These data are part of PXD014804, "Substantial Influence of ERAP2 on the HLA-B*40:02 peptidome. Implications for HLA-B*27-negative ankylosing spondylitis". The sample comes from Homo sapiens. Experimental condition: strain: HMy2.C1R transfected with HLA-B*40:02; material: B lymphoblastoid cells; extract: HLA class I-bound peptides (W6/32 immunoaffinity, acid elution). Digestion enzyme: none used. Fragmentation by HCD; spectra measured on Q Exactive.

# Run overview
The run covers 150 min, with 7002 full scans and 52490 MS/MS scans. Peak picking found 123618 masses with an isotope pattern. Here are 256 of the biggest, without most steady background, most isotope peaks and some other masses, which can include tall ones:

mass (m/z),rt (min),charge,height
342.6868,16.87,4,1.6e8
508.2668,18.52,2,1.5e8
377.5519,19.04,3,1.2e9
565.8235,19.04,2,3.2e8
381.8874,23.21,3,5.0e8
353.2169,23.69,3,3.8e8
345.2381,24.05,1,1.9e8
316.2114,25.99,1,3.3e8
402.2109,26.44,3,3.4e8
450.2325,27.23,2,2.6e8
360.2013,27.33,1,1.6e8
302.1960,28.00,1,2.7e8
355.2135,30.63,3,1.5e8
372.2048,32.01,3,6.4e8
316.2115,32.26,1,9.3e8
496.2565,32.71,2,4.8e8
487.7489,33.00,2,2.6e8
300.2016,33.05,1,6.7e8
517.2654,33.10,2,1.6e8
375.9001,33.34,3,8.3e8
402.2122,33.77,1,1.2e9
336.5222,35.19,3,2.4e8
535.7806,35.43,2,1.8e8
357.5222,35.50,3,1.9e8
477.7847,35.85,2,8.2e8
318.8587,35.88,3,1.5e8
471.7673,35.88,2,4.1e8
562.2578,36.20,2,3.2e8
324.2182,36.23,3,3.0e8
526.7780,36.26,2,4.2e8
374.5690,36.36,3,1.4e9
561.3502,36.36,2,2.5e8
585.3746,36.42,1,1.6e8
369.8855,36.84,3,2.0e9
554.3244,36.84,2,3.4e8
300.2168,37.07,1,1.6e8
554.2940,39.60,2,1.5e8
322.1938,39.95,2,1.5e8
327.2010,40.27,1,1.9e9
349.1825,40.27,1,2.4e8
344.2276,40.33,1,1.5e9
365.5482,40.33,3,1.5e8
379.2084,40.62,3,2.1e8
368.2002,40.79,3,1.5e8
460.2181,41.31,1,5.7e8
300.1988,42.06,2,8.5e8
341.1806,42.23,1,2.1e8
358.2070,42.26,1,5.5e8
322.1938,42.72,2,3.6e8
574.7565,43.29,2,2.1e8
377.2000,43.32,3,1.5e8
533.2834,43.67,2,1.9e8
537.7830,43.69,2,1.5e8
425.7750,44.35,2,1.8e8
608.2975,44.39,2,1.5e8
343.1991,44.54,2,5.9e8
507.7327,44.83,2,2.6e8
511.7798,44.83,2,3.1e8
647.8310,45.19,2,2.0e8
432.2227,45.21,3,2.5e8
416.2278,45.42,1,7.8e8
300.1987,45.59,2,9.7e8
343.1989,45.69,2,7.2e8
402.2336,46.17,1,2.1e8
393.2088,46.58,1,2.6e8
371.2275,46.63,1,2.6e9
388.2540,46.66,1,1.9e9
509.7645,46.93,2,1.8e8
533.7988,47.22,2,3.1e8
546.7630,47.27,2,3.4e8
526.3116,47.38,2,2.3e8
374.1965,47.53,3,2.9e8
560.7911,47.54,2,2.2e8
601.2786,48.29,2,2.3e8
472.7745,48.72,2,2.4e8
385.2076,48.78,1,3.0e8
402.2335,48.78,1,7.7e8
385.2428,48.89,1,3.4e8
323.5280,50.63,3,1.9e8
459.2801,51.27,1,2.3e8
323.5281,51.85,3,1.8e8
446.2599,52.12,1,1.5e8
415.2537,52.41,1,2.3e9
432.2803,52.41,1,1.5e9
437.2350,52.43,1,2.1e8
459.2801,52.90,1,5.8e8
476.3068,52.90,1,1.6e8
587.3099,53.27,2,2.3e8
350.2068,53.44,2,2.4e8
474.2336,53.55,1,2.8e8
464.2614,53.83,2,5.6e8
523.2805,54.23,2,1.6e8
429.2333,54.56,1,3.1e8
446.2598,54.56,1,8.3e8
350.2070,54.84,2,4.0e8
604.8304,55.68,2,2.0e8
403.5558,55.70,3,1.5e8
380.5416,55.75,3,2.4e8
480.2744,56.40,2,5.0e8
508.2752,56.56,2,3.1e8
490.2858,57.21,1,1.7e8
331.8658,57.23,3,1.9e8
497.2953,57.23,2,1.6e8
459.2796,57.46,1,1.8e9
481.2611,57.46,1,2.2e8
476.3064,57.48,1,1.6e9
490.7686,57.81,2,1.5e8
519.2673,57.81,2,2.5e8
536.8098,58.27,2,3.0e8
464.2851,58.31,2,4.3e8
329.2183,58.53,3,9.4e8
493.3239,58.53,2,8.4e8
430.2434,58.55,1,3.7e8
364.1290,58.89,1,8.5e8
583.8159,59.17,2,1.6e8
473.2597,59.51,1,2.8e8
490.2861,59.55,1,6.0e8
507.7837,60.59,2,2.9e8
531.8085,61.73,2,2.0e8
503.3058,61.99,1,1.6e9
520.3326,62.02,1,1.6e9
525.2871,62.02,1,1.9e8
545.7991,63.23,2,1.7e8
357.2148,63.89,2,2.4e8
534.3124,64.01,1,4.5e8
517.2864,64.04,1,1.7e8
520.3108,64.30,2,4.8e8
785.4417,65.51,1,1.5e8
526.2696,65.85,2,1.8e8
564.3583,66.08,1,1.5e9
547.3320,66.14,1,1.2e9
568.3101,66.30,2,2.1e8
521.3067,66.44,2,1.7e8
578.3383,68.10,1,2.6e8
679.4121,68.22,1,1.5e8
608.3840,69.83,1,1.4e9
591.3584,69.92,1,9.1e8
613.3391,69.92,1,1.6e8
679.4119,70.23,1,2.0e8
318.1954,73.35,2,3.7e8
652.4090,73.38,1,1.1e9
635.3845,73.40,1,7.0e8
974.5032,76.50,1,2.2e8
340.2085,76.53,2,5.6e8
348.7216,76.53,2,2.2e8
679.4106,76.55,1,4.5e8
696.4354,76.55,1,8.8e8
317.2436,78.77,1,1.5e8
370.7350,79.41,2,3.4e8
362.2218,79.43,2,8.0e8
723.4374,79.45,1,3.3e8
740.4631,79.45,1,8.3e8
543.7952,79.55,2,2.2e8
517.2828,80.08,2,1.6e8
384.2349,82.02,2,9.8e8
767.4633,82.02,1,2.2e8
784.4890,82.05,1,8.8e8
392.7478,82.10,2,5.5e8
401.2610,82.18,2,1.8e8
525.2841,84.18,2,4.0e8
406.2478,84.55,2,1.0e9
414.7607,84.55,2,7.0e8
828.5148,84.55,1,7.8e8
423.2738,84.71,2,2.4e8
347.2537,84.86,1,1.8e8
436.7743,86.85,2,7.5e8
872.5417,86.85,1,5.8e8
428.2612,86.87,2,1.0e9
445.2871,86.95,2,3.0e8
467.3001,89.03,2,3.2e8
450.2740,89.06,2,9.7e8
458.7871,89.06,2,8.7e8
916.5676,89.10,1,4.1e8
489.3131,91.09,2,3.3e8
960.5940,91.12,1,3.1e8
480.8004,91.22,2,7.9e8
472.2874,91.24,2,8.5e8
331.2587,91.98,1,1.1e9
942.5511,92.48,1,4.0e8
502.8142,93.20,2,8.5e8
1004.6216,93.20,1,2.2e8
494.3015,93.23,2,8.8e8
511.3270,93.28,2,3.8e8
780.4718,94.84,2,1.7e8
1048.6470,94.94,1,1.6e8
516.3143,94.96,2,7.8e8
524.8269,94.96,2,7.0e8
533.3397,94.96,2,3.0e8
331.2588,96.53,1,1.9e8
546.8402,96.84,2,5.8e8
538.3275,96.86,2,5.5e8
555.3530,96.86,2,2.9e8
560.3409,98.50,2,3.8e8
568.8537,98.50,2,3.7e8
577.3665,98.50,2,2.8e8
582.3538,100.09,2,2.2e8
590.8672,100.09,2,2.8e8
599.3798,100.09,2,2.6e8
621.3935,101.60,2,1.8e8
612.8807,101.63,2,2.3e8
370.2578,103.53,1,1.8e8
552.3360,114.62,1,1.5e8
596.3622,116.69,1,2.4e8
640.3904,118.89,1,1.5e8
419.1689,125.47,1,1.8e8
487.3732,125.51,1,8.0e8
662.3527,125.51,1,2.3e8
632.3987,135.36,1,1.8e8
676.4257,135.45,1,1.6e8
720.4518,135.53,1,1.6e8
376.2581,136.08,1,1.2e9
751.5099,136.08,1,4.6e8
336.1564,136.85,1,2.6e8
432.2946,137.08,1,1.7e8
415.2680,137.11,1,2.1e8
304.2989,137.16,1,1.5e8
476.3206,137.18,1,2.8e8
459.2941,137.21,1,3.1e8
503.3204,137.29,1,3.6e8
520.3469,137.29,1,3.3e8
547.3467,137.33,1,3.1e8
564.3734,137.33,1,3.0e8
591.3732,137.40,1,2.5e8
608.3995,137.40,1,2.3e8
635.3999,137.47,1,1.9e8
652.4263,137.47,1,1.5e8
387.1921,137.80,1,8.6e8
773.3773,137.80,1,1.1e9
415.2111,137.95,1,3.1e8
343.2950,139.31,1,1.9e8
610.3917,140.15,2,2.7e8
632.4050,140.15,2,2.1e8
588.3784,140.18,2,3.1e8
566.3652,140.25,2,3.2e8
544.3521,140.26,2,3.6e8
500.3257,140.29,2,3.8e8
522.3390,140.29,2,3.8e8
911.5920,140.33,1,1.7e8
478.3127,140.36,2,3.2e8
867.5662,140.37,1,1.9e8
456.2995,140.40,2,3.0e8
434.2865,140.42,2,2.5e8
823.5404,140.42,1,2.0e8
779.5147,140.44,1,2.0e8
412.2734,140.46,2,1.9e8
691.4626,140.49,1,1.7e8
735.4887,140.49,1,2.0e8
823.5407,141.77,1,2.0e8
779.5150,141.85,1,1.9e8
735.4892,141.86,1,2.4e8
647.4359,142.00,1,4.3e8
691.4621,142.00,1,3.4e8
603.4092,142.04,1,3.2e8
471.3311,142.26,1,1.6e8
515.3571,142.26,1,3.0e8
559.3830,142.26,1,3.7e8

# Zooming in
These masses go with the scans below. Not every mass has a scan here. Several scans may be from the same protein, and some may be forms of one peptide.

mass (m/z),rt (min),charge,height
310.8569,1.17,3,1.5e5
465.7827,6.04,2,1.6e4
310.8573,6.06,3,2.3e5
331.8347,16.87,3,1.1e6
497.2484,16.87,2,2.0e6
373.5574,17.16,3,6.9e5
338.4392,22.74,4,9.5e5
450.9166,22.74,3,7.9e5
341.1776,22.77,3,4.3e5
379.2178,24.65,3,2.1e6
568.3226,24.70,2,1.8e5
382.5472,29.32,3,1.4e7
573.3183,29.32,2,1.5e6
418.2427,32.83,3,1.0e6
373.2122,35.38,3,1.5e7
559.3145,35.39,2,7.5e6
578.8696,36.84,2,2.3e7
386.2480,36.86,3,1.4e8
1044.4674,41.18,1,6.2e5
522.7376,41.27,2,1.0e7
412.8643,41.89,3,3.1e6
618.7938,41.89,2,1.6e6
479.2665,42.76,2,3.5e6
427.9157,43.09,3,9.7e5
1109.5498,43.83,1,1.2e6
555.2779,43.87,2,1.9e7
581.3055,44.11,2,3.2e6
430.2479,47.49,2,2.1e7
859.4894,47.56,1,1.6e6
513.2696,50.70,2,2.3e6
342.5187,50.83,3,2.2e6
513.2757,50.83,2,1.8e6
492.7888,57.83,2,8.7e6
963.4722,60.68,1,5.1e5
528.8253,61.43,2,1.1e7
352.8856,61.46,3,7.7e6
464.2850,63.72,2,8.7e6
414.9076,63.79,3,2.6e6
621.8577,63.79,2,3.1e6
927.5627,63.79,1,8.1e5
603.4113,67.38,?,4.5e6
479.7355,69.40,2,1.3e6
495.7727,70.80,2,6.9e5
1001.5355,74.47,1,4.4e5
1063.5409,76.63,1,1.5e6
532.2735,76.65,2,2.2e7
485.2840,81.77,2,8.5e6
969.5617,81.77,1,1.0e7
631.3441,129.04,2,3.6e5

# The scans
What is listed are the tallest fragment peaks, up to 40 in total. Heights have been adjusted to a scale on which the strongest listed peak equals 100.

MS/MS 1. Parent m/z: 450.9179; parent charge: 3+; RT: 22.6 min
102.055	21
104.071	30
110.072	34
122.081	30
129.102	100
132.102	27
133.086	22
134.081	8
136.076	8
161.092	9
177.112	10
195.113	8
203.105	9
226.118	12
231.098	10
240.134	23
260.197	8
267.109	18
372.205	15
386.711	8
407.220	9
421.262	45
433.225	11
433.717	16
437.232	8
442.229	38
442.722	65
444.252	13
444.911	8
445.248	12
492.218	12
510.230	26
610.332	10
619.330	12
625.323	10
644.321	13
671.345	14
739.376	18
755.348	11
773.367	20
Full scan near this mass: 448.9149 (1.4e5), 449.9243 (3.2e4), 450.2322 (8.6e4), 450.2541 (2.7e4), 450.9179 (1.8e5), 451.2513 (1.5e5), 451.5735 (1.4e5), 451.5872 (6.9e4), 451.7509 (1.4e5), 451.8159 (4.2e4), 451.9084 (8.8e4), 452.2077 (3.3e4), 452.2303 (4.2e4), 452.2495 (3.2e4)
Peptide call: HEKDPQVKEKL
Match probability: 0.90
Competing matches: none found
Peak assignments:
E immonium	102.055
H immonium	110.072
y1	132.102
y2	260.197
b2	267.109
y7^2+	421.262
prec-H2O^3+	444.911
prec-NH3^3+	445.248
b4-H2O	492.218
b4	510.230
b10^2+	610.332

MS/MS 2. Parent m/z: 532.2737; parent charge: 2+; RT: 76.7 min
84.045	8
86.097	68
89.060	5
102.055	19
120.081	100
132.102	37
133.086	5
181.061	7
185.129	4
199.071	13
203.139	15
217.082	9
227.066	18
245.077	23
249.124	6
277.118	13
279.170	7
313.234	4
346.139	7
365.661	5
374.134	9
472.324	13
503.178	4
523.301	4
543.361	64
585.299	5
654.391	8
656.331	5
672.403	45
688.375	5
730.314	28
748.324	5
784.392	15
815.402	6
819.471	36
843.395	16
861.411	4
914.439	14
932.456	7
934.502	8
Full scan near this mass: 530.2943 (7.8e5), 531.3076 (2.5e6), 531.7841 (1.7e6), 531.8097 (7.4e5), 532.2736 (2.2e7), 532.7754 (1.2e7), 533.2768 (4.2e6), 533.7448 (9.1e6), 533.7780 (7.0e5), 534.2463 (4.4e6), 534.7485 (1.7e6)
Peptide call: EDFEARIAL
Match probability: 0.99
Competing matches: none found
Peak assignments:
E-H2O immonium	84.045
L/I immonium	86.097
a1	102.055
F immonium	120.081
y1	132.102
y2-H2O	185.129
y2	203.139
a2	217.082
b2-H2O	227.066
b2	245.077
internal FE-CO	249.124
internal FE	277.118
b6-H2O^2+	365.661
b3-H2O	374.134
y4	472.324
b4-H2O	503.178
y5	543.361
y6-H2O	654.391
y6	672.403
b6-H2O	730.314
b6	748.324
y7	819.471
b7-H2O	843.395
b7	861.411
b8-H2O	914.439
b8	932.456
y8	934.502

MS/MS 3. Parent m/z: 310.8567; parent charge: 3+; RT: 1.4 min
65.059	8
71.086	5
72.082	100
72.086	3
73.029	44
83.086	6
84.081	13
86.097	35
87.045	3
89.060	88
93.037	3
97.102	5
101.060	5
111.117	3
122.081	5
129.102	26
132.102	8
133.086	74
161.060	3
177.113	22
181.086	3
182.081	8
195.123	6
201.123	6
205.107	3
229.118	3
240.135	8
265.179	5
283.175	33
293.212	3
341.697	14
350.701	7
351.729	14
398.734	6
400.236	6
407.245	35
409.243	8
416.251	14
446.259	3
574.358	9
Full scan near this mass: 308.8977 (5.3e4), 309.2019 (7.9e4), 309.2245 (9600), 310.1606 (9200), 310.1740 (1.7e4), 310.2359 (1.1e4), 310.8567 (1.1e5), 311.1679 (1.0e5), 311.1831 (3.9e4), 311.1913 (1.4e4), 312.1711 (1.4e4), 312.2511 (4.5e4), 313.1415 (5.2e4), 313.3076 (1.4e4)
Peptide call: LDKKVQSL
Match probability: 0.40
Competing matches: LDKKEKGI [0.30]; VEKKGEKL [0.20]
Peak assignments for the first candidate:
V immonium	72.082
K-NH3 immonium	84.081
L/I immonium	86.097
y1	132.102
a2	201.123
b2	229.118
y6^2+	351.729
b7^2+	400.236
y7^2+	409.243
y4	446.259
y5	574.358

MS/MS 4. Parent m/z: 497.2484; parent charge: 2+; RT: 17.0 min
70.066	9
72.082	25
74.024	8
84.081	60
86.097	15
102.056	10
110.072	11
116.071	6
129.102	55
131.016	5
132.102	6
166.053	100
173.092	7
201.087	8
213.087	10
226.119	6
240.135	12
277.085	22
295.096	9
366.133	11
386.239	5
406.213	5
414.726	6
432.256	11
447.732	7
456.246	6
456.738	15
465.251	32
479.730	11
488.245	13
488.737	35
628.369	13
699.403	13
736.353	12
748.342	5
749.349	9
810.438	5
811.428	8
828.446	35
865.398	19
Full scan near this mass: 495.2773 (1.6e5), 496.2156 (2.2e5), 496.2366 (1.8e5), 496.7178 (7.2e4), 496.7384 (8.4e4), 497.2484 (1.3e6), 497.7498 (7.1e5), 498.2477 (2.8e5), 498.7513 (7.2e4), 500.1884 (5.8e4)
Peptide call: KEKLEAEM[Oxidation]
Match probability: 0.99
Competing matches: none found
Peak assignments:
K-NH3 immonium	84.081
L/I immonium	86.097
E immonium	102.056
y1	166.053
internal EA-CO	173.092
internal EA	201.087
b2-H2O	240.135
y2-H2O	277.085
y2	295.096
y3	366.133
b3	386.239
b7-NH3^2+	406.213
b7^2+	414.726
prec-CH4SO^2+	465.251
prec-H2O^2+	488.245
prec-NH3^2+	488.737
b5	628.369
b6	699.403
y6	736.353
b7-H2O	810.438
b7	828.446
y7	865.398

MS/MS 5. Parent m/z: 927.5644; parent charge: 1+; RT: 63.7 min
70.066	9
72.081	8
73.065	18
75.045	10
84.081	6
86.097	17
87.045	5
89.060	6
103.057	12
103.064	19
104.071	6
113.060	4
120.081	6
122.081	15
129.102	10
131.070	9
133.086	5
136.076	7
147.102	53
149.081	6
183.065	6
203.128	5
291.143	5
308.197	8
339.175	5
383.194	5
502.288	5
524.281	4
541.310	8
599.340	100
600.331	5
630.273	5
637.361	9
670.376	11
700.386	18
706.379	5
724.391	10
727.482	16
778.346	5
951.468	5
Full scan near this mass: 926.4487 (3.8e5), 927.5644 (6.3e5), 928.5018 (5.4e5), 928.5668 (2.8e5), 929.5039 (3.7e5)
Peptide call: AEAIRILAA
Match probability: 0.90
Competing matches: none found
Peak assignments:
L/I immonium	86.097
b5-NH3	524.281
b5	541.310
b6-NH3	637.361
y7	727.482

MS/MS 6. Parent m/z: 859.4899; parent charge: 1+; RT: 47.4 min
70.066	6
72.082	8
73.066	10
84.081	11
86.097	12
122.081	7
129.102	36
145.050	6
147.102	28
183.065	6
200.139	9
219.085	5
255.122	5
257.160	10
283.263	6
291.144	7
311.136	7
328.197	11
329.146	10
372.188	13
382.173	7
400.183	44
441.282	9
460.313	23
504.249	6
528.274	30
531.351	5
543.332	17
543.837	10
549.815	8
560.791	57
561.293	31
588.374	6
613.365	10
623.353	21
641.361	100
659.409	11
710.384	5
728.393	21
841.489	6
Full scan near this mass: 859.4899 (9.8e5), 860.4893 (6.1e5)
Peptide call: AEAGAKISI
Match probability: 0.99
Competing matches: none found
Peak assignments:
K-NH3 immonium	84.081
L/I immonium	86.097
internal AK	200.139
internal GAK	257.160
b4-H2O	311.136
internal AGAK	328.197
b4	329.146
a5	372.188
b5-H2O	382.173
b5	400.183
y4	460.313
b6	528.274
y5	531.351
y6	588.374
a7	613.365
b7-H2O	623.353
b7	641.361
y7	659.409
b8-H2O	710.384
b8	728.393

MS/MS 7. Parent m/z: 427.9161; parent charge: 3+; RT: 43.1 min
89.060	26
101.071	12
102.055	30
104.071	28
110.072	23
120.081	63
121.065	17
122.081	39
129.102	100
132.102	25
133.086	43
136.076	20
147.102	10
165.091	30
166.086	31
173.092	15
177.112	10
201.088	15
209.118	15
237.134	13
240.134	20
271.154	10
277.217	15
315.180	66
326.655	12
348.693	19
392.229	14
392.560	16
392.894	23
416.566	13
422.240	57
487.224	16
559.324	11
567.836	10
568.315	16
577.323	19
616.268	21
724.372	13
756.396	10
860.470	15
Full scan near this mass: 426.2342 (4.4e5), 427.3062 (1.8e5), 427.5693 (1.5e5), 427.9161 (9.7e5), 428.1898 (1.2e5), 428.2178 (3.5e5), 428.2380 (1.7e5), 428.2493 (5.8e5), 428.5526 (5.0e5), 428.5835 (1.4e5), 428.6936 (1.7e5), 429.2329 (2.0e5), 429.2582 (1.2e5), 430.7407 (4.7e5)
Peptide call: KEVRIYAQKF
Match probability: 0.90
Competing matches: none found
Peak assignments:
Q immonium	101.071
E immonium	102.055
F immonium	120.081
b2-NH3^2+	121.065
Y immonium	136.076
y1	166.086
b2-H2O	240.134
y3	422.240
y9-H2O^2+	568.315
y9^2+	577.323

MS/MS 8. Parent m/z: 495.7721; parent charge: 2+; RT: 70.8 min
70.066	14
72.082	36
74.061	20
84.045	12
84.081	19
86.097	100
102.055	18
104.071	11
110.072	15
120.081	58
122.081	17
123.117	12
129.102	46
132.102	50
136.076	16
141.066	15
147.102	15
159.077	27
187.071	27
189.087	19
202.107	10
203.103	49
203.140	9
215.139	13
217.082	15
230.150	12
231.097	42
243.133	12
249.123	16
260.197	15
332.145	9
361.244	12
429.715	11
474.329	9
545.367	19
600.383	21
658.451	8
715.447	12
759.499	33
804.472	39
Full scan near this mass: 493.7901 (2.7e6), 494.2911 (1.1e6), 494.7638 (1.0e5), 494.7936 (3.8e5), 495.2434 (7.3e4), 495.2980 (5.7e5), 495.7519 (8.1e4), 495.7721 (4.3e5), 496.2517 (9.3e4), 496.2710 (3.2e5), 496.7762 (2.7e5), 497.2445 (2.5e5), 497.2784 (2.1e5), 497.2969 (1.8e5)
Peptide call: GEGFQRLAL
Match probability: 0.99
Competing matches: none found
Peak assignments:
E-H2O immonium	84.045
L/I immonium	86.097
E immonium	102.055
F immonium	120.081
y1	132.102
a2	159.077
b2	187.071
y2	203.140
y5	600.383
y7	804.472

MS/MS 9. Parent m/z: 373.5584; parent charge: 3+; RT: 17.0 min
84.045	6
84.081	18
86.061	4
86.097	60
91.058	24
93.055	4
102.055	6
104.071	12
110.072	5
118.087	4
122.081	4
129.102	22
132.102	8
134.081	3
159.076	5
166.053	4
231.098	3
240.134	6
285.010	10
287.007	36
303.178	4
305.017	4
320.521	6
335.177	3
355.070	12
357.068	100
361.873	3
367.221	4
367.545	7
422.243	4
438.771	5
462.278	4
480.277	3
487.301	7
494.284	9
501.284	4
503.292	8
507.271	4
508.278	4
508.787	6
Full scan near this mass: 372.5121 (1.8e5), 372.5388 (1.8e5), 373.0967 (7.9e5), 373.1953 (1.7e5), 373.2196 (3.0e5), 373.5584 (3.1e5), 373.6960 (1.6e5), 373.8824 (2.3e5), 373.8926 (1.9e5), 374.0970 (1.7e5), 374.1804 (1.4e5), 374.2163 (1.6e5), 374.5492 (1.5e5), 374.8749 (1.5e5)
Peptide call: IEKNIVKKM[Oxidation]
Match probability: 0.95
Competing matches: none found
Peak assignments:
E-H2O immonium	84.045
K-NH3 immonium	84.081
L/I immonium	86.097
E immonium	102.055
y1	166.053
y3	422.243
y7^2+	438.771
y8-H2O^2+	494.284
y8^2+	503.292

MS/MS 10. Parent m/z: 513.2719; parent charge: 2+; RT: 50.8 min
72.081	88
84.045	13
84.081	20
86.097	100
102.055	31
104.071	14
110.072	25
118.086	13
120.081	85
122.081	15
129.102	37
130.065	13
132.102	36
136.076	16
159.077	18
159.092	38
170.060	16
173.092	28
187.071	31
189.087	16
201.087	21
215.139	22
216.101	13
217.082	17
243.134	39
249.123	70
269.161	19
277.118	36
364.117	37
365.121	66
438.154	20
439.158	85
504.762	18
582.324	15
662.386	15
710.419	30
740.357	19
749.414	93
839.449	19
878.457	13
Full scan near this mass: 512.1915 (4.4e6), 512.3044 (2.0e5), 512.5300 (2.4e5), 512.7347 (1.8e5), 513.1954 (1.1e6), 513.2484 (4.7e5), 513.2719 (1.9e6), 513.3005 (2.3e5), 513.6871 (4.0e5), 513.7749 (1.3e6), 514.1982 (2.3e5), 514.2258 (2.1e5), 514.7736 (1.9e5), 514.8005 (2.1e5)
Peptide call: WEKIAHEL
Match probability: 0.90
Competing matches: FESSLTRSV [0.05]
Peak assignments for the first candidate:
E-H2O immonium	84.045
K-NH3 immonium	84.081
L/I immonium	86.097
E immonium	102.055
H immonium	110.072
y1	132.102
W immonium	159.092
y2-H2O	243.134
prec-NH3^2+	504.762
y5	582.324
y6	710.419
y7	839.449

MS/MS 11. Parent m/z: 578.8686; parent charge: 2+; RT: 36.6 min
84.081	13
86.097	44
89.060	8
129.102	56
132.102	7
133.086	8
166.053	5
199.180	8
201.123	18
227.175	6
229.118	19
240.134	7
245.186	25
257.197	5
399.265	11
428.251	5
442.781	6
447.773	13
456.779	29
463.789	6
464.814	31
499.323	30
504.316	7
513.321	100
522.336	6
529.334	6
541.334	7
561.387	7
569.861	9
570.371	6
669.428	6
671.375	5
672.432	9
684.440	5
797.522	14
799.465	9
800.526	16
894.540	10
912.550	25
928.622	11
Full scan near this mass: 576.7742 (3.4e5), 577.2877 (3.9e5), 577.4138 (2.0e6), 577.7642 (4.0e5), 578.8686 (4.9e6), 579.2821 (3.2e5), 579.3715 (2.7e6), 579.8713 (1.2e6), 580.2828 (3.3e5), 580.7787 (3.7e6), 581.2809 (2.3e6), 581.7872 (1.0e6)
Peptide call: VEKKGEKLIL
Match probability: 0.99
Competing matches: none found
Peak assignments:
K-NH3 immonium	84.081
L/I immonium	86.097
y1	132.102
a2	201.123
y2-H2O	227.175
b2	229.118
y2	245.186
internal KK	257.197
internal GEKL	428.251
b8-H2O^2+	447.773
b8^2+	456.779
y8^2+	464.814
b9-H2O^2+	504.316
b9^2+	513.321
y9^2+	529.334
prec-H2O^2+	569.861
b6	671.375
y6	672.432
b7	799.465
y7	800.526
b8-H2O	894.540
b8	912.550
y8	928.622

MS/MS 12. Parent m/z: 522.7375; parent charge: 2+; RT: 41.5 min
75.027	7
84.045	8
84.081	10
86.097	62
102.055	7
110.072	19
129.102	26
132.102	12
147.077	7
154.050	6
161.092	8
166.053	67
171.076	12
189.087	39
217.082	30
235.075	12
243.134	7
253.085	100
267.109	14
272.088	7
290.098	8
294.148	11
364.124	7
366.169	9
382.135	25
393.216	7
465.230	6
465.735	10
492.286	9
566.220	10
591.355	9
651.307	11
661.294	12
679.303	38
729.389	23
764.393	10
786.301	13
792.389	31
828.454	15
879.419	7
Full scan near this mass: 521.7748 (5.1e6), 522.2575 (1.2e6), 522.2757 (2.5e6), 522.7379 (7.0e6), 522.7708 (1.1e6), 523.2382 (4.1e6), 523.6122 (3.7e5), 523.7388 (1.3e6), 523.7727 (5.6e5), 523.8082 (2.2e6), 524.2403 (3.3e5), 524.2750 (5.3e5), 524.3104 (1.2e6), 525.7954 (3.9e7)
Peptide call: HEDPSIISM[Oxidation]
Match probability: 0.99
Competing matches: none found
Peak assignments:
E-H2O immonium	84.045
L/I immonium	86.097
E immonium	102.055
H immonium	110.072
y1	166.053
y2-CH4SO	189.087
y2-H2O	235.075
y2	253.085
b2	267.109
b3-H2O	364.124
y3	366.169
b3	382.135
b5	566.220
a6	651.307
b6-H2O	661.294
b6	679.303
a7	764.393
b7	792.389
b8	879.419

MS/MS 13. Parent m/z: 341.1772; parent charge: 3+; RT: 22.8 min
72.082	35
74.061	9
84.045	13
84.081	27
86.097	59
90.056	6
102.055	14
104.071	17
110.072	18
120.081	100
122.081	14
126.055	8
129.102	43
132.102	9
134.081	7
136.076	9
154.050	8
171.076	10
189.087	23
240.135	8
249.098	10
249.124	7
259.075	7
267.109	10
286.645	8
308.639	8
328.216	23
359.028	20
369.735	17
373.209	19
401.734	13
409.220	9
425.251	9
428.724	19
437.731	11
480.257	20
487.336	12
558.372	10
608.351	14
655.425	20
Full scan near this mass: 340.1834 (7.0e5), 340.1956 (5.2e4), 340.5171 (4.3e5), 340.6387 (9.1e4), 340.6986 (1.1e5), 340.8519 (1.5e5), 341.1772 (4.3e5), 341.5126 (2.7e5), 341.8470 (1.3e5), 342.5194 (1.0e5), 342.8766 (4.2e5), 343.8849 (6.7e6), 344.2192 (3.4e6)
Peptide call: FEHKASRF
Match probability: 0.99
Competing matches: none found
Peak assignments:
E-H2O immonium	84.045
K-NH3 immonium	84.081
E immonium	102.055
H immonium	110.072
F immonium	120.081
a2	249.124
y6^2+	373.209
y3	409.220
b7^2+	428.724
y7^2+	437.731
y4	480.257
y5	608.351

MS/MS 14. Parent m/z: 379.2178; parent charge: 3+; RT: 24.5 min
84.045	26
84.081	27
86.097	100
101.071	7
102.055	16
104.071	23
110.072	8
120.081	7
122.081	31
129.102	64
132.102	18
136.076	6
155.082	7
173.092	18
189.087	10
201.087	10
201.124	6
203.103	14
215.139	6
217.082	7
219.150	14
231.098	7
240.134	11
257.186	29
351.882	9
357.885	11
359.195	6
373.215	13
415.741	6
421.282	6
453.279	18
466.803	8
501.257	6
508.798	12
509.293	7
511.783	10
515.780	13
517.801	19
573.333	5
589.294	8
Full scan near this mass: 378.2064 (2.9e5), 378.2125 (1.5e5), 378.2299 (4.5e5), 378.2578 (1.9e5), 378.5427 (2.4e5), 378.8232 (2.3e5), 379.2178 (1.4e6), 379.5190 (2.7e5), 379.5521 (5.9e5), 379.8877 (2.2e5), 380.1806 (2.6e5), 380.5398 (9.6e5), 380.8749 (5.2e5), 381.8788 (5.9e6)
Peptide call: TEKLM[Oxidation]KEKL
Match probability: 0.99
Competing matches: none found
Peak assignments:
E-H2O immonium	84.045
K-NH3 immonium	84.081
L/I immonium	86.097
E immonium	102.055
y1	132.102
a2	203.103
b2	231.098
prec-CH4SO^3+	357.885
b3	359.195
prec-H2O^3+	373.215
y7-CH4SO^2+	421.282
y7^2+	453.279
y8-H2O^2+	508.798
y8^2+	517.801

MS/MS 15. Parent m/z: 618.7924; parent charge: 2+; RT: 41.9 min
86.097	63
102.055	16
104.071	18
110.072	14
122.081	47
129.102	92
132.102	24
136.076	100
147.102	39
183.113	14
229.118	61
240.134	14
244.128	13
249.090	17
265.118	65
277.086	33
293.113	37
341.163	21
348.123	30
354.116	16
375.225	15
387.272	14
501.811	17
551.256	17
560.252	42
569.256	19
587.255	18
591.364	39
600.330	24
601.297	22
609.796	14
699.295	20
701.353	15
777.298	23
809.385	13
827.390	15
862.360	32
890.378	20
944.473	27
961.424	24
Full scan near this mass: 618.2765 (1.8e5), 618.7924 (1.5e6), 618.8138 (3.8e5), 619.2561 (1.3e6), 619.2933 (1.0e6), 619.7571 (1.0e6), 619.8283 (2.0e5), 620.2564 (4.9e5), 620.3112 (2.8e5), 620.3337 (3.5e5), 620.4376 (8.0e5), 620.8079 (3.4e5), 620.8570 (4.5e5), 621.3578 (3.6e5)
Peptide call: YEDKYYKEV
Match probability: 0.99
Competing matches: none found
Peak assignments:
E immonium	102.055
Y immonium	136.076
y2-H2O	229.118
a2	265.118
b2	293.113
y3	375.225
b8^2+	560.252
b5	699.295
y5	701.353
b6	862.360
y7	944.473

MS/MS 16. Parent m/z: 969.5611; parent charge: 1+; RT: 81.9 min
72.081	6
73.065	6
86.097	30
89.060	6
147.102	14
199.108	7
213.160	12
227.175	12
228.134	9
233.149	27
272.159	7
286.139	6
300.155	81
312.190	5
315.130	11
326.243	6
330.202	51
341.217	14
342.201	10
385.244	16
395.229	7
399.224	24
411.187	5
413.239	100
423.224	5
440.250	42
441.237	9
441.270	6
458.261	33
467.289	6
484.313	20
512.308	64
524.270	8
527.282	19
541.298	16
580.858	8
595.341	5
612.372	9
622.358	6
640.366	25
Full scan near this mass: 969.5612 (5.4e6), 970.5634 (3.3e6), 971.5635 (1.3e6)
Peptide call: ADILVQPTL
Match probability: 0.99
Competing matches: none found
Peak assignments:
V immonium	72.081
L/I immonium	86.097
internal PT	199.108
internal LV	213.160
internal IL	227.175
internal VQ	228.134
y2	233.149
a3	272.159
b3	300.155
y3-H2O	312.190
internal ILV	326.243
y3	330.202
internal LVQ	341.217
internal DIL	342.201
a4	385.244
b4-H2O	395.229
b4	413.239
y4-H2O	440.250
y4-NH3	441.237
internal DILV	441.270
y4	458.261
a5	484.313
b5	512.308
a6	612.372
b6-H2O	622.358
b6	640.366

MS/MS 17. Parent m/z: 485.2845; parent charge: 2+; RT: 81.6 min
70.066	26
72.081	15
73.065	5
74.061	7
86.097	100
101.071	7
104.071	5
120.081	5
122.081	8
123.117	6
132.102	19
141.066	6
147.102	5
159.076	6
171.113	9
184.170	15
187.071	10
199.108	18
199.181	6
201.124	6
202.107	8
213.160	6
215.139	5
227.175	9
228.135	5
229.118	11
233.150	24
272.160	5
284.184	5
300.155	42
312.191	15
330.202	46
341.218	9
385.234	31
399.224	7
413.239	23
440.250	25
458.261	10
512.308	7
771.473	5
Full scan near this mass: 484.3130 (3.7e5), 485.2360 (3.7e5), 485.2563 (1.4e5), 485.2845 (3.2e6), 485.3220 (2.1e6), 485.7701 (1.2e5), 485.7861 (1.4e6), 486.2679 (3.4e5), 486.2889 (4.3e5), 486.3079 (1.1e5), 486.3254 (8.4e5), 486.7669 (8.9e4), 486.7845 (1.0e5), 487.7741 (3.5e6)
The same neutral mass as scan 16, in a different charge state and at about the same time. Shared peaks include that scan's b3, b4, b5, y2, y3 and y4.
Peptide call: ADILVQPTL
Match probability: 0.98
Competing matches: none found
Peak assignments:
P immonium	70.066
V immonium	72.081
T immonium	74.061
L/I immonium	86.097
Q immonium	101.071
y1	132.102
a2	159.076
internal PT-CO	171.113
b2	187.071
internal PT	199.108
internal IL-CO	199.181
internal DI-CO	201.124
internal LV	213.160
y2-H2O	215.139
internal IL	227.175
internal VQ	228.135
internal DI	229.118
y2	233.150
a3	272.160
b3	300.155
y3-H2O	312.191
y3	330.202
internal LVQ	341.218
b4	413.239
y4-H2O	440.250
y4	458.261
b5	512.308

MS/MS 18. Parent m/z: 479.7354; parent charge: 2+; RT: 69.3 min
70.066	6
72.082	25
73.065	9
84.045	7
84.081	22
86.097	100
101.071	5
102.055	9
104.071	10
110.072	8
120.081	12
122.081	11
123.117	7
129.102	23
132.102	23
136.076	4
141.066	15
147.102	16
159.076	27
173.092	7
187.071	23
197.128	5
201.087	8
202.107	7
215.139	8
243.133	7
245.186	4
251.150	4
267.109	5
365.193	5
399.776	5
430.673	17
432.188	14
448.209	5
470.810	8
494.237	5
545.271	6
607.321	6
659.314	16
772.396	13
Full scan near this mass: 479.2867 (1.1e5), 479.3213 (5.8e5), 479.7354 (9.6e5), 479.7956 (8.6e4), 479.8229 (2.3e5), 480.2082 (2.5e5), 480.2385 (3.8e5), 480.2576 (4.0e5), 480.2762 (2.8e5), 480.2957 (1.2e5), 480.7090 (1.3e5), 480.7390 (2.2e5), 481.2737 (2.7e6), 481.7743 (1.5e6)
Peptide call: GEINLHEF
Match probability: 0.98
Competing matches: none found
Peak assignments:
E-H2O immonium	84.045
L/I immonium	86.097
E immonium	102.055
H immonium	110.072
F immonium	120.081
a2	159.076
b2	187.071
internal EI-CO	215.139
internal EI	243.133
internal LH	251.150
internal HE	267.109
internal NLH	365.193
y3	432.188
internal NLHE	494.237
y4	545.271
y5	659.314
y6	772.396

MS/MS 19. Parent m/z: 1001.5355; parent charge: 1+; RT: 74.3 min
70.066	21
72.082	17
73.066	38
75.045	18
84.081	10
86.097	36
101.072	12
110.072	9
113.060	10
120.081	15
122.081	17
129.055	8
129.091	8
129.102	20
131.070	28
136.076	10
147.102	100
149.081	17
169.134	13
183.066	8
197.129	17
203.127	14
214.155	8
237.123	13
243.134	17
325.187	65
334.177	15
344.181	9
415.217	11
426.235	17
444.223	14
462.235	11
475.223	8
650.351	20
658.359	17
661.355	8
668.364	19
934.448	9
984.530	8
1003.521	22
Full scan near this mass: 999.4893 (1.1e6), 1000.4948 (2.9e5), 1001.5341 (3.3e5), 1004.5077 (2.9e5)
Peptide call: LETPVQPAF
Match probability: 0.99
Competing matches: none found
Peak assignments:
P immonium	70.066
V immonium	72.082
L/I immonium	86.097
Q immonium	101.072
F immonium	120.081
y2	237.123
b2	243.134
internal PVQ	325.187
y3	334.177
b3	344.181
internal TPVQ	426.235
y4-H2O	444.223
y4	462.235
b6-H2O	650.351
y6	658.359
b6	668.364

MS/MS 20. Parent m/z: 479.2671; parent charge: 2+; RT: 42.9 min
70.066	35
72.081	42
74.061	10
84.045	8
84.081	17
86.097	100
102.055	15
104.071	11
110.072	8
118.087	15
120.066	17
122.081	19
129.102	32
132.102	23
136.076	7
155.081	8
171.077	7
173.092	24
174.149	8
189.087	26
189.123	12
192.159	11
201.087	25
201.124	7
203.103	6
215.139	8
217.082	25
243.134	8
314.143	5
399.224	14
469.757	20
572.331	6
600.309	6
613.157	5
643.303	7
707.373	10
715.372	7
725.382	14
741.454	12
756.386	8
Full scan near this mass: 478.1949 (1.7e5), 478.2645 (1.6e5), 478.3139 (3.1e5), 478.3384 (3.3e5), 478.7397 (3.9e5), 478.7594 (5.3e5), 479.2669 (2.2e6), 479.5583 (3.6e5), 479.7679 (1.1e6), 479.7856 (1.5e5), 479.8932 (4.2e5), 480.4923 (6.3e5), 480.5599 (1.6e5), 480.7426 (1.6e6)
Peptide call: SELKTPPSV
Match probability: 0.65
Competing matches: SEKPPVSIT [0.15]
Peak assignments for the first candidate:
P immonium	70.066
V immonium	72.081
T immonium	74.061
E-H2O immonium	84.045
K-NH3 immonium	84.081
L/I immonium	86.097
E immonium	102.055
y1	118.087
a2	189.087
internal EL-CO	215.139
b2	217.082
internal EL	243.134
y4	399.224
y7	741.454

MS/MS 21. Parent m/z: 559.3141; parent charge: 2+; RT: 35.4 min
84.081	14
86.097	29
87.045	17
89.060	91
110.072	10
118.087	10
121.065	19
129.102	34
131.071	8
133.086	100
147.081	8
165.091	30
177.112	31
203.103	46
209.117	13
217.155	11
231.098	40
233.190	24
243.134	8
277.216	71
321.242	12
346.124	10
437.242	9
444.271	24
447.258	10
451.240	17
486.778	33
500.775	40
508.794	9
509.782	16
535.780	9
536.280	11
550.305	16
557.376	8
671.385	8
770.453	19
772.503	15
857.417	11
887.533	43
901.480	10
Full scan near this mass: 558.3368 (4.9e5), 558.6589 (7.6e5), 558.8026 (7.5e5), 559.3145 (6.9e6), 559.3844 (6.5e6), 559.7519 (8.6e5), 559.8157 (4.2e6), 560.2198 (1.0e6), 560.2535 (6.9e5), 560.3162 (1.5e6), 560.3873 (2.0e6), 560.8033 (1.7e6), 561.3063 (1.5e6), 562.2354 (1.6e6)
Peptide call: TEDSKRIAVV
Match probability: 0.99
Competing matches: none found
Peak assignments:
K-NH3 immonium	84.081
L/I immonium	86.097
y1	118.087
a2	203.103
y2	217.155
b2	231.098
b3	346.124
y8^2+	444.271
b8^2+	451.240
b9^2+	500.775
y9^2+	508.794
prec-H2O^2+	550.305
y5	557.376
y7	772.503
y8	887.533
b8	901.480

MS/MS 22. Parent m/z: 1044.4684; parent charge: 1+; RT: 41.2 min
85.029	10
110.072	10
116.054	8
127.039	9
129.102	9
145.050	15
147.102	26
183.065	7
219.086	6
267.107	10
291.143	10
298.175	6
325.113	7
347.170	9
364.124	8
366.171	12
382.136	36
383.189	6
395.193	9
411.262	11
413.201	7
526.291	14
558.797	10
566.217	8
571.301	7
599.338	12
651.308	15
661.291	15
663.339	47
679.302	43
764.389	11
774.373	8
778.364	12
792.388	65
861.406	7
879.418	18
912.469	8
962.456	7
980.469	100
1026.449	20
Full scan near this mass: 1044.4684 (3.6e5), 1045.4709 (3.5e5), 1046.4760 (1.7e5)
The same neutral mass as scan 12, at another charge and at about the same time. Recurring here: scan 12's b2, b3, b5, b6, b7, b8 and y3.
Peptide call: HEDPSIISM[Oxidation]
Match probability: 0.99
Competing matches: none found
Peak assignments:
H immonium	110.072
b2	267.107
internal PSI	298.175
y3	366.171
b3	382.136
internal PSII	411.262
internal DPSI	413.201
b5	566.217
y6-CH4SO	599.338
a6	651.308
b6-H2O	661.291
y6	663.339
b6	679.302
a7	764.389
b7-H2O	774.373
y7	778.364
b7	792.388
b8-H2O	861.406
b8	879.418
prec-CH4SO	980.469
prec-H2O	1026.449

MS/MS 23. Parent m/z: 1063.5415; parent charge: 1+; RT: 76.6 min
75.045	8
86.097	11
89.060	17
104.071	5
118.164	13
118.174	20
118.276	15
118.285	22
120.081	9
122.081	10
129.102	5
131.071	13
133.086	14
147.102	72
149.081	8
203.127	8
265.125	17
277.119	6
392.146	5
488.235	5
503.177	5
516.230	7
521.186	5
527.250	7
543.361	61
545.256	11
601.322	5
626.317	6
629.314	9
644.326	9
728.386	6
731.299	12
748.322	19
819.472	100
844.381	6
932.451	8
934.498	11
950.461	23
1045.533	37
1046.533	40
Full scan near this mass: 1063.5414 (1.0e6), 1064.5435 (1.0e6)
Same neutral mass as scan 2, at another charge and at about the same time. The peaks in common include scan 2's b6, b8, y5, y7 and y8.
Peptide call: EDFEARIAL
Match probability: 0.99
Competing matches: none found
Peak assignments:
L/I immonium	86.097
F immonium	120.081
internal FE	277.119
b3	392.146
b4-H2O	503.177
b4	521.186
y5	543.361
b6-NH3	731.299
b6	748.322
y7	819.472
b7-NH3	844.381
b8	932.451
y8	934.498
prec-H2O	1045.533
prec-NH3	1046.533

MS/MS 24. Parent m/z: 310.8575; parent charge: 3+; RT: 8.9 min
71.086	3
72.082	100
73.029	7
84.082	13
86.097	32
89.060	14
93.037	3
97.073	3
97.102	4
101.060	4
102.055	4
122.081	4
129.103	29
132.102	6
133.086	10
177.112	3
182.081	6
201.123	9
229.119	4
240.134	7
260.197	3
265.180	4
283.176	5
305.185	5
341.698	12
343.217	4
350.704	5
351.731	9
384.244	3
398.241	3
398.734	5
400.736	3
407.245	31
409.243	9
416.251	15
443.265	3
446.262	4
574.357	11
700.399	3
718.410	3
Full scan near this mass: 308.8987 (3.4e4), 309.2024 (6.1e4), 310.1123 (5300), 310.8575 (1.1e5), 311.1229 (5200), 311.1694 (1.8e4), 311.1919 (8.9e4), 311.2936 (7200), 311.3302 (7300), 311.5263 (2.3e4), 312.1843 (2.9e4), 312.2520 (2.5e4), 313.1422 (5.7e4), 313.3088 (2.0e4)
Compared with scan 11, this peptide measures about 226.17 Da lighter. Recurring here: that scan's b2 and y1. Moved by the same mass, divided by the ion's charge: scan 11's y6 to 446.262 (y4 here), y7 to 574.357 (y5 here), y8^2+ to 351.731 (y6^2+ here), y9^2+ to 416.251 (y7^2+ here).
Peptide call: VEKKGEKL
Match probability: 0.85
Competing matches: LDKKVQSL [0.10]
Peak assignments for the first candidate:
V immonium	72.082
K-NH3 immonium	84.082
L/I immonium	86.097
E immonium	102.055
y1	132.102
a2	201.123
b2	229.119
y2	260.197
prec-NH3^3+	305.185
y6-NH3^2+	343.217
y6^2+	351.731
y7-H2O^2+	407.245
y7^2+	416.251
internal EKKG	443.265
y4	446.262
y5	574.357

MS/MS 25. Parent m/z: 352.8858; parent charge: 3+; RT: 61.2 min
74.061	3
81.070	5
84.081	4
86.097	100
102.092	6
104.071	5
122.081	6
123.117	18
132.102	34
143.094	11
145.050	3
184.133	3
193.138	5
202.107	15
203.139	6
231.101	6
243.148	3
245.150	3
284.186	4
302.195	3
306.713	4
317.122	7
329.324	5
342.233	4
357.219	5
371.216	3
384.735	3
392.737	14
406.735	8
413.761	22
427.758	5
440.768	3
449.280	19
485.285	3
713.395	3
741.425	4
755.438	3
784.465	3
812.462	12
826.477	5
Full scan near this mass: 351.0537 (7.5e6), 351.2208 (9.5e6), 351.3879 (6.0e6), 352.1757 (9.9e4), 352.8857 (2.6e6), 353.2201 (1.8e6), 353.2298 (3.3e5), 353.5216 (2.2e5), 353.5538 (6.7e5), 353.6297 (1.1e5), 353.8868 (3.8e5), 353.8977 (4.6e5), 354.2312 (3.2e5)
Peptide call: VDKRELIAL
Match probability: 0.90
Competing matches: none found
Peak assignments:
K-NH3 immonium	84.081
L/I immonium	86.097
y1	132.102
y2	203.139
b6^2+	371.216
b7^2+	427.758
b6	741.425

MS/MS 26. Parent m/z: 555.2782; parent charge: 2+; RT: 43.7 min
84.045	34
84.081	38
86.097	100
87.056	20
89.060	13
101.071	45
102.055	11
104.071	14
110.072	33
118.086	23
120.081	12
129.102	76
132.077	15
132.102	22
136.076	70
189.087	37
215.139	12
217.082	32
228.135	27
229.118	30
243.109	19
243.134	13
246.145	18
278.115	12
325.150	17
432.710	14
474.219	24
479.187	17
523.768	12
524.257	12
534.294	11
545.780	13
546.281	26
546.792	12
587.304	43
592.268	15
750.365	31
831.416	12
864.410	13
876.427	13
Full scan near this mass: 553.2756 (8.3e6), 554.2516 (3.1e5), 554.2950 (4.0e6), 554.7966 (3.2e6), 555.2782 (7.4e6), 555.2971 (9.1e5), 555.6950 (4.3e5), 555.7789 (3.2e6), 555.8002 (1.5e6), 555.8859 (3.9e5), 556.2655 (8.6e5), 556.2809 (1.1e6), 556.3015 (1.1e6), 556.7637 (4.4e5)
Peptide call: SEKEIYNQV
Match probability: 0.99
Competing matches: none found
Peak assignments:
E-H2O immonium	84.045
K-NH3 immonium	84.081
L/I immonium	86.097
N immonium	87.056
Q immonium	101.071
E immonium	102.055
y1	118.086
Y immonium	136.076
a2	189.087
internal EI-CO	215.139
b2	217.082
y2-H2O	228.135
y2-NH3	229.118
internal NQ	243.109
internal EI	243.134
y2	246.145
internal YN	278.115
b7^2+	432.710
b4	474.219
internal KEIY	534.294
b5	587.304
b6	750.365
b7	864.410

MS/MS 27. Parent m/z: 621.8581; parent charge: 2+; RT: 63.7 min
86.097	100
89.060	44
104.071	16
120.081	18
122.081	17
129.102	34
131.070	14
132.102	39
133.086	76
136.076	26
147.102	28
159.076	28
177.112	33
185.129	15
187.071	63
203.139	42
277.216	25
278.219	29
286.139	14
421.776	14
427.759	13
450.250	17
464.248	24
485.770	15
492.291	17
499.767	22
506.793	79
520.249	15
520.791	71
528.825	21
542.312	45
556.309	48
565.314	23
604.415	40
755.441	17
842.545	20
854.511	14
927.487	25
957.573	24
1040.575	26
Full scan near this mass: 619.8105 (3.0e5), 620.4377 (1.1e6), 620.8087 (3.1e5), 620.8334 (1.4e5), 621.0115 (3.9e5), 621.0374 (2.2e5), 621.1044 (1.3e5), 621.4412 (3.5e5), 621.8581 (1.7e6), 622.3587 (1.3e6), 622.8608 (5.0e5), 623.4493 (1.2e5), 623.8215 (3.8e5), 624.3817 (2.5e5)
Compared with scan 25, this peptide measures about 186.07 Da heavier. The peaks in common include that scan's y1 and y2. Shifted by that mass, divided by the ion's charge: that scan's b6 to 927.487 (b8 here), b6^2+ to 464.248 (b8^2+ here), b7^2+ to 520.791 (b9^2+ here).
Peptide call: GEVDKRELIAL
Match probability: 0.99
Competing matches: none found
Peak assignments:
L/I immonium	86.097
y1	132.102
a2	159.076
y2-H2O	185.129
b2	187.071
y2	203.139
b3	286.139
y7^2+	421.776
b8^2+	464.248
b9^2+	520.791
y9^2+	528.825
b10^2+	556.309
y7	842.545
b8	927.487
y8	957.573
b9	1040.575

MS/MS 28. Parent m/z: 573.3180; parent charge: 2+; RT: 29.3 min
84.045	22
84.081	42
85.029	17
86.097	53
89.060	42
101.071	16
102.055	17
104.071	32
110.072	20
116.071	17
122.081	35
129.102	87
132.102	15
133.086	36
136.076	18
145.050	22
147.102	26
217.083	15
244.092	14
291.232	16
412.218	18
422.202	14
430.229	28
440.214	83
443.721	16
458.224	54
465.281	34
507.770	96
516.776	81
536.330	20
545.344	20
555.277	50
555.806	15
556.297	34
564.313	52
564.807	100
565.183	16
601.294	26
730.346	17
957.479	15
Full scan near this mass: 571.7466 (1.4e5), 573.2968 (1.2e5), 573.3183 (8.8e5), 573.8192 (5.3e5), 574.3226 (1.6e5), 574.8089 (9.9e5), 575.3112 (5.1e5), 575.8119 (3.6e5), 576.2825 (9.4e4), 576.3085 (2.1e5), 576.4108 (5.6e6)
Peptide call: SERIDREKL
Match probability: 0.90
Competing matches: none found
Peak assignments:
E-H2O immonium	84.045
K-NH3 immonium	84.081
L/I immonium	86.097
E immonium	102.055
y1	132.102
b2	217.083
b7^2+	443.721
y7^2+	465.281
b8^2+	507.770
y4	545.344
prec-H2O^2+	564.313
prec-NH3^2+	564.807
b5	601.294

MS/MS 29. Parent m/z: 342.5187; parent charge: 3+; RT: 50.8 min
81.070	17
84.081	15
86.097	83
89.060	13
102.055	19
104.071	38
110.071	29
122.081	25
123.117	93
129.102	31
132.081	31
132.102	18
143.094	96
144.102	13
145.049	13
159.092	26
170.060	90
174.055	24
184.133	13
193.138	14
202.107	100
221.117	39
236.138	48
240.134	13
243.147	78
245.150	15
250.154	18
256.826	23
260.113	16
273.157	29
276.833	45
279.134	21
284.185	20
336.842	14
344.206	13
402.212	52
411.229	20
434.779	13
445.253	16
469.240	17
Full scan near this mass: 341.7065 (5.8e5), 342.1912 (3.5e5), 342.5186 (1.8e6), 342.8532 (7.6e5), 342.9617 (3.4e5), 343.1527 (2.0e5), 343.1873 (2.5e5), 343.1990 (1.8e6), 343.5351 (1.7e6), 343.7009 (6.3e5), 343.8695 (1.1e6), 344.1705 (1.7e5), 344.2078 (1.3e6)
Peptide call: WEKIAHEL
Match probability: 0.90
Competing matches: none found
Peak assignments:
K-NH3 immonium	84.081
L/I immonium	86.097
E immonium	102.055
H immonium	110.071
y1	132.102
W immonium	159.092
prec-NH3^3+	336.842
y7-H2O^2+	411.229
y4	469.240

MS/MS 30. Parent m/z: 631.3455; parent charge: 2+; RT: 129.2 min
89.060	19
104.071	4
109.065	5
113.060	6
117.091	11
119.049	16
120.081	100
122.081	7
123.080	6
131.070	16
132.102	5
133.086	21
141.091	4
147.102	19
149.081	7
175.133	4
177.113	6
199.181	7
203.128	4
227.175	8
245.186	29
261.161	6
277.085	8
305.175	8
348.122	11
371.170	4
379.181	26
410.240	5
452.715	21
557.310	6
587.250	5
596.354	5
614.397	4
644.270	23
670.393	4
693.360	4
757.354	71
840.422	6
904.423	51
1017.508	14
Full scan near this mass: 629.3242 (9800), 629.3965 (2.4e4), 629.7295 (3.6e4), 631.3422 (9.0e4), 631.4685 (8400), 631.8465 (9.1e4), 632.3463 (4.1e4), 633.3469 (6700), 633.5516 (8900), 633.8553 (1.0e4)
Peptide call: M[Oxidation]EAPAAGLFLLL
Match probability: 0.99
Competing matches: none found
Peak assignments:
F immonium	120.081
y1	132.102
y2-H2O	227.175
y2	245.186
internal LF	261.161
b2	277.085
b3	348.122
internal PAAGL	410.240
internal PAAGLF	557.310
b6	587.250
b7	644.270
b8-CH4SO	693.360
b8	757.354
b9-CH4SO	840.422
b9	904.423
b10	1017.508

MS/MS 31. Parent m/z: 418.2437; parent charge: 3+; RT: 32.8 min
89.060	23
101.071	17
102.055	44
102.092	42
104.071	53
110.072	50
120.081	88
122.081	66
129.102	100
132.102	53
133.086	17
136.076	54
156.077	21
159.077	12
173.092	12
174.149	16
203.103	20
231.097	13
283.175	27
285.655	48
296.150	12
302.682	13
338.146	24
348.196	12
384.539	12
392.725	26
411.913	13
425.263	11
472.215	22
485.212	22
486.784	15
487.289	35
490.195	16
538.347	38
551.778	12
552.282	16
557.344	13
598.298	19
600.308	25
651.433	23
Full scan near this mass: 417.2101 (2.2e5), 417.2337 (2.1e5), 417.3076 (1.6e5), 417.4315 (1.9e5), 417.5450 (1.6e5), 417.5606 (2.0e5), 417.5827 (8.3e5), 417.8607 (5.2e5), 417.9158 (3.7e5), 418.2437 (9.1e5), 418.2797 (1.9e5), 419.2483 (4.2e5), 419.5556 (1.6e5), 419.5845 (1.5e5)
Peptide call: unassigned

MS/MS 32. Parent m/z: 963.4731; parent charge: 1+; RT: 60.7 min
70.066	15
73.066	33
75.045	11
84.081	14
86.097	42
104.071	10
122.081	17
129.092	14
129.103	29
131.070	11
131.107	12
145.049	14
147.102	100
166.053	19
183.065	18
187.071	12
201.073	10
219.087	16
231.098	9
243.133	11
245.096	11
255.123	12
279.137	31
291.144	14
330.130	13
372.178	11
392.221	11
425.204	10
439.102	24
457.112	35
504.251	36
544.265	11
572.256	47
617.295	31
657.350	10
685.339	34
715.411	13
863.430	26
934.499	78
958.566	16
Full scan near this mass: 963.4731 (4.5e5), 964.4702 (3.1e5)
Peptide call: LEEEAIIM[Oxidation]
Match probability: 0.99
Competing matches: none found
Peak assignments:
L/I immonium	86.097
y1	166.053
b2	243.133
y2	279.137
internal EEA	330.130
b3	372.178
y3	392.221
a5	544.265
b5	572.256
a6	657.350
b6	685.339

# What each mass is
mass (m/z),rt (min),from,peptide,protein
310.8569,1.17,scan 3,LDKKVQSL (only a guess),-
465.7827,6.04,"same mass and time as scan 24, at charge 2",VEKKGEKL,ATXN10
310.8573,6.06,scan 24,VEKKGEKL,ATXN10
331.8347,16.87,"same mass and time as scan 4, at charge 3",KEKLEAEM[Oxidation],SMC2 (or a close relative)
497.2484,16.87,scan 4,KEKLEAEM[Oxidation],SMC2 (or a close relative)
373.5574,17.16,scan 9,IEKNIVKKM[Oxidation],MDN1
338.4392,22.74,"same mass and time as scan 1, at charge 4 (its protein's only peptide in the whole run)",HEKDPQVKEKL,VPS11 (rests on one peptide)
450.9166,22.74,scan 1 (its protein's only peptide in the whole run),HEKDPQVKEKL,VPS11 (rests on one peptide)
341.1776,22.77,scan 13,FEHKASRF,FILIP1
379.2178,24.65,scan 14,TEKLM[Oxidation]KEKL,AKAP9
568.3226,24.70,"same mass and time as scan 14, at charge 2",TEKLM[Oxidation]KEKL,AKAP9
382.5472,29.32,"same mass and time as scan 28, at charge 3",SERIDREKL,SPEN
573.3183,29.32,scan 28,SERIDREKL,SPEN
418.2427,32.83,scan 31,unknown,-
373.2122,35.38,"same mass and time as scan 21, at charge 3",TEDSKRIAVV,WDR1
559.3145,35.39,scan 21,TEDSKRIAVV,WDR1
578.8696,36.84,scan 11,VEKKGEKLIL,ATXN10
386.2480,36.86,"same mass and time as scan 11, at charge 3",VEKKGEKLIL,ATXN10
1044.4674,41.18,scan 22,HEDPSIISM[Oxidation],NOL8
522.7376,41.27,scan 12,HEDPSIISM[Oxidation],NOL8
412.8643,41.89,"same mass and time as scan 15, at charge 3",YEDKYYKEV,MDN1
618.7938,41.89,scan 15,YEDKYYKEV,MDN1
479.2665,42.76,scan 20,SELKTPPSV (uncertain),"SPEN, if the peptide is right"
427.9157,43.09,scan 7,KEVRIYAQKF,POLR2B
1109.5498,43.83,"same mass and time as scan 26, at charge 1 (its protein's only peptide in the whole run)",SEKEIYNQV,CYRIB (rests on one peptide)
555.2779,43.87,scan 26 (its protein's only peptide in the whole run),SEKEIYNQV,CYRIB (rests on one peptide)
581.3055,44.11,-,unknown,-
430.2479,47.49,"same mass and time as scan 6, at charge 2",AEAGAKISI,APOBEC3G
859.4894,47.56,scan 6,AEAGAKISI,APOBEC3G
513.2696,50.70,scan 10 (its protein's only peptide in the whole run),WEKIAHEL,DNAJC1 (rests on one peptide)
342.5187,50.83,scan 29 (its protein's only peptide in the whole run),WEKIAHEL,DNAJC1 (rests on one peptide)
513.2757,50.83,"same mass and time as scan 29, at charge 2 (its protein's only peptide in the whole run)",WEKIAHEL,DNAJC1 (rests on one peptide)
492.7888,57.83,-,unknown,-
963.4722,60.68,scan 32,LEEEAIIM[Oxidation],NDUFA13
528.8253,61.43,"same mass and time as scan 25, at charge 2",VDKRELIAL,ASCC3
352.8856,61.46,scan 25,VDKRELIAL,ASCC3
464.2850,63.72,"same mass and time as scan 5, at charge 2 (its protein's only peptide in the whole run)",AEAIRILAA,STOML2 (rests on one peptide)
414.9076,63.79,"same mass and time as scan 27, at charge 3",GEVDKRELIAL,ASCC3
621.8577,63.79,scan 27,GEVDKRELIAL,ASCC3
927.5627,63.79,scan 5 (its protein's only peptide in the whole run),AEAIRILAA,STOML2 (rests on one peptide)
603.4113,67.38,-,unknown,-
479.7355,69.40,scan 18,GEINLHEF,ERMARD
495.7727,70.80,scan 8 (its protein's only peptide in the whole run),GEGFQRLAL,NEU3 (rests on one peptide)
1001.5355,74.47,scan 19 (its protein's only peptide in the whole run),LETPVQPAF,TROAP (rests on one peptide)
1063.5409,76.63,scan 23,EDFEARIAL,NDUFA13
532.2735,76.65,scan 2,EDFEARIAL,NDUFA13
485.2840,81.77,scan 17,ADILVQPTL,MDN1
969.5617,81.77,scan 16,ADILVQPTL,MDN1
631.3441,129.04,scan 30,M[Oxidation]EAPAAGLFLLL,RPN1

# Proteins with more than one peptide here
- Scans 2, 23 and 32: 2 peptides of NADH dehydrogenase [ubiquinone] 1 alpha subcomplex subunit 13 (NDUFA13, Q9P0J0). These scans cover residues 63-71 and 91-98 of its 144 residues.
- Scans 9, 15, 16 and 17: 3 peptides of Midasin (MDN1, Q9NU22). These scans cover residues 1912-1920, 2766-2774 and 3586-3594 of its 5596 residues.
- Scans 11 and 24: 2 peptides of Ataxin-10 (ATXN10, Q9UBB4). These scans cover residues 457-466 of its 475 residues.
- Scans 25 and 27: 2 peptides of Activating signal cointegrator 1 complex subunit 3 (ASCC3, Q8N3C0). These scans cover residues 2120-2130 of its 2202 residues.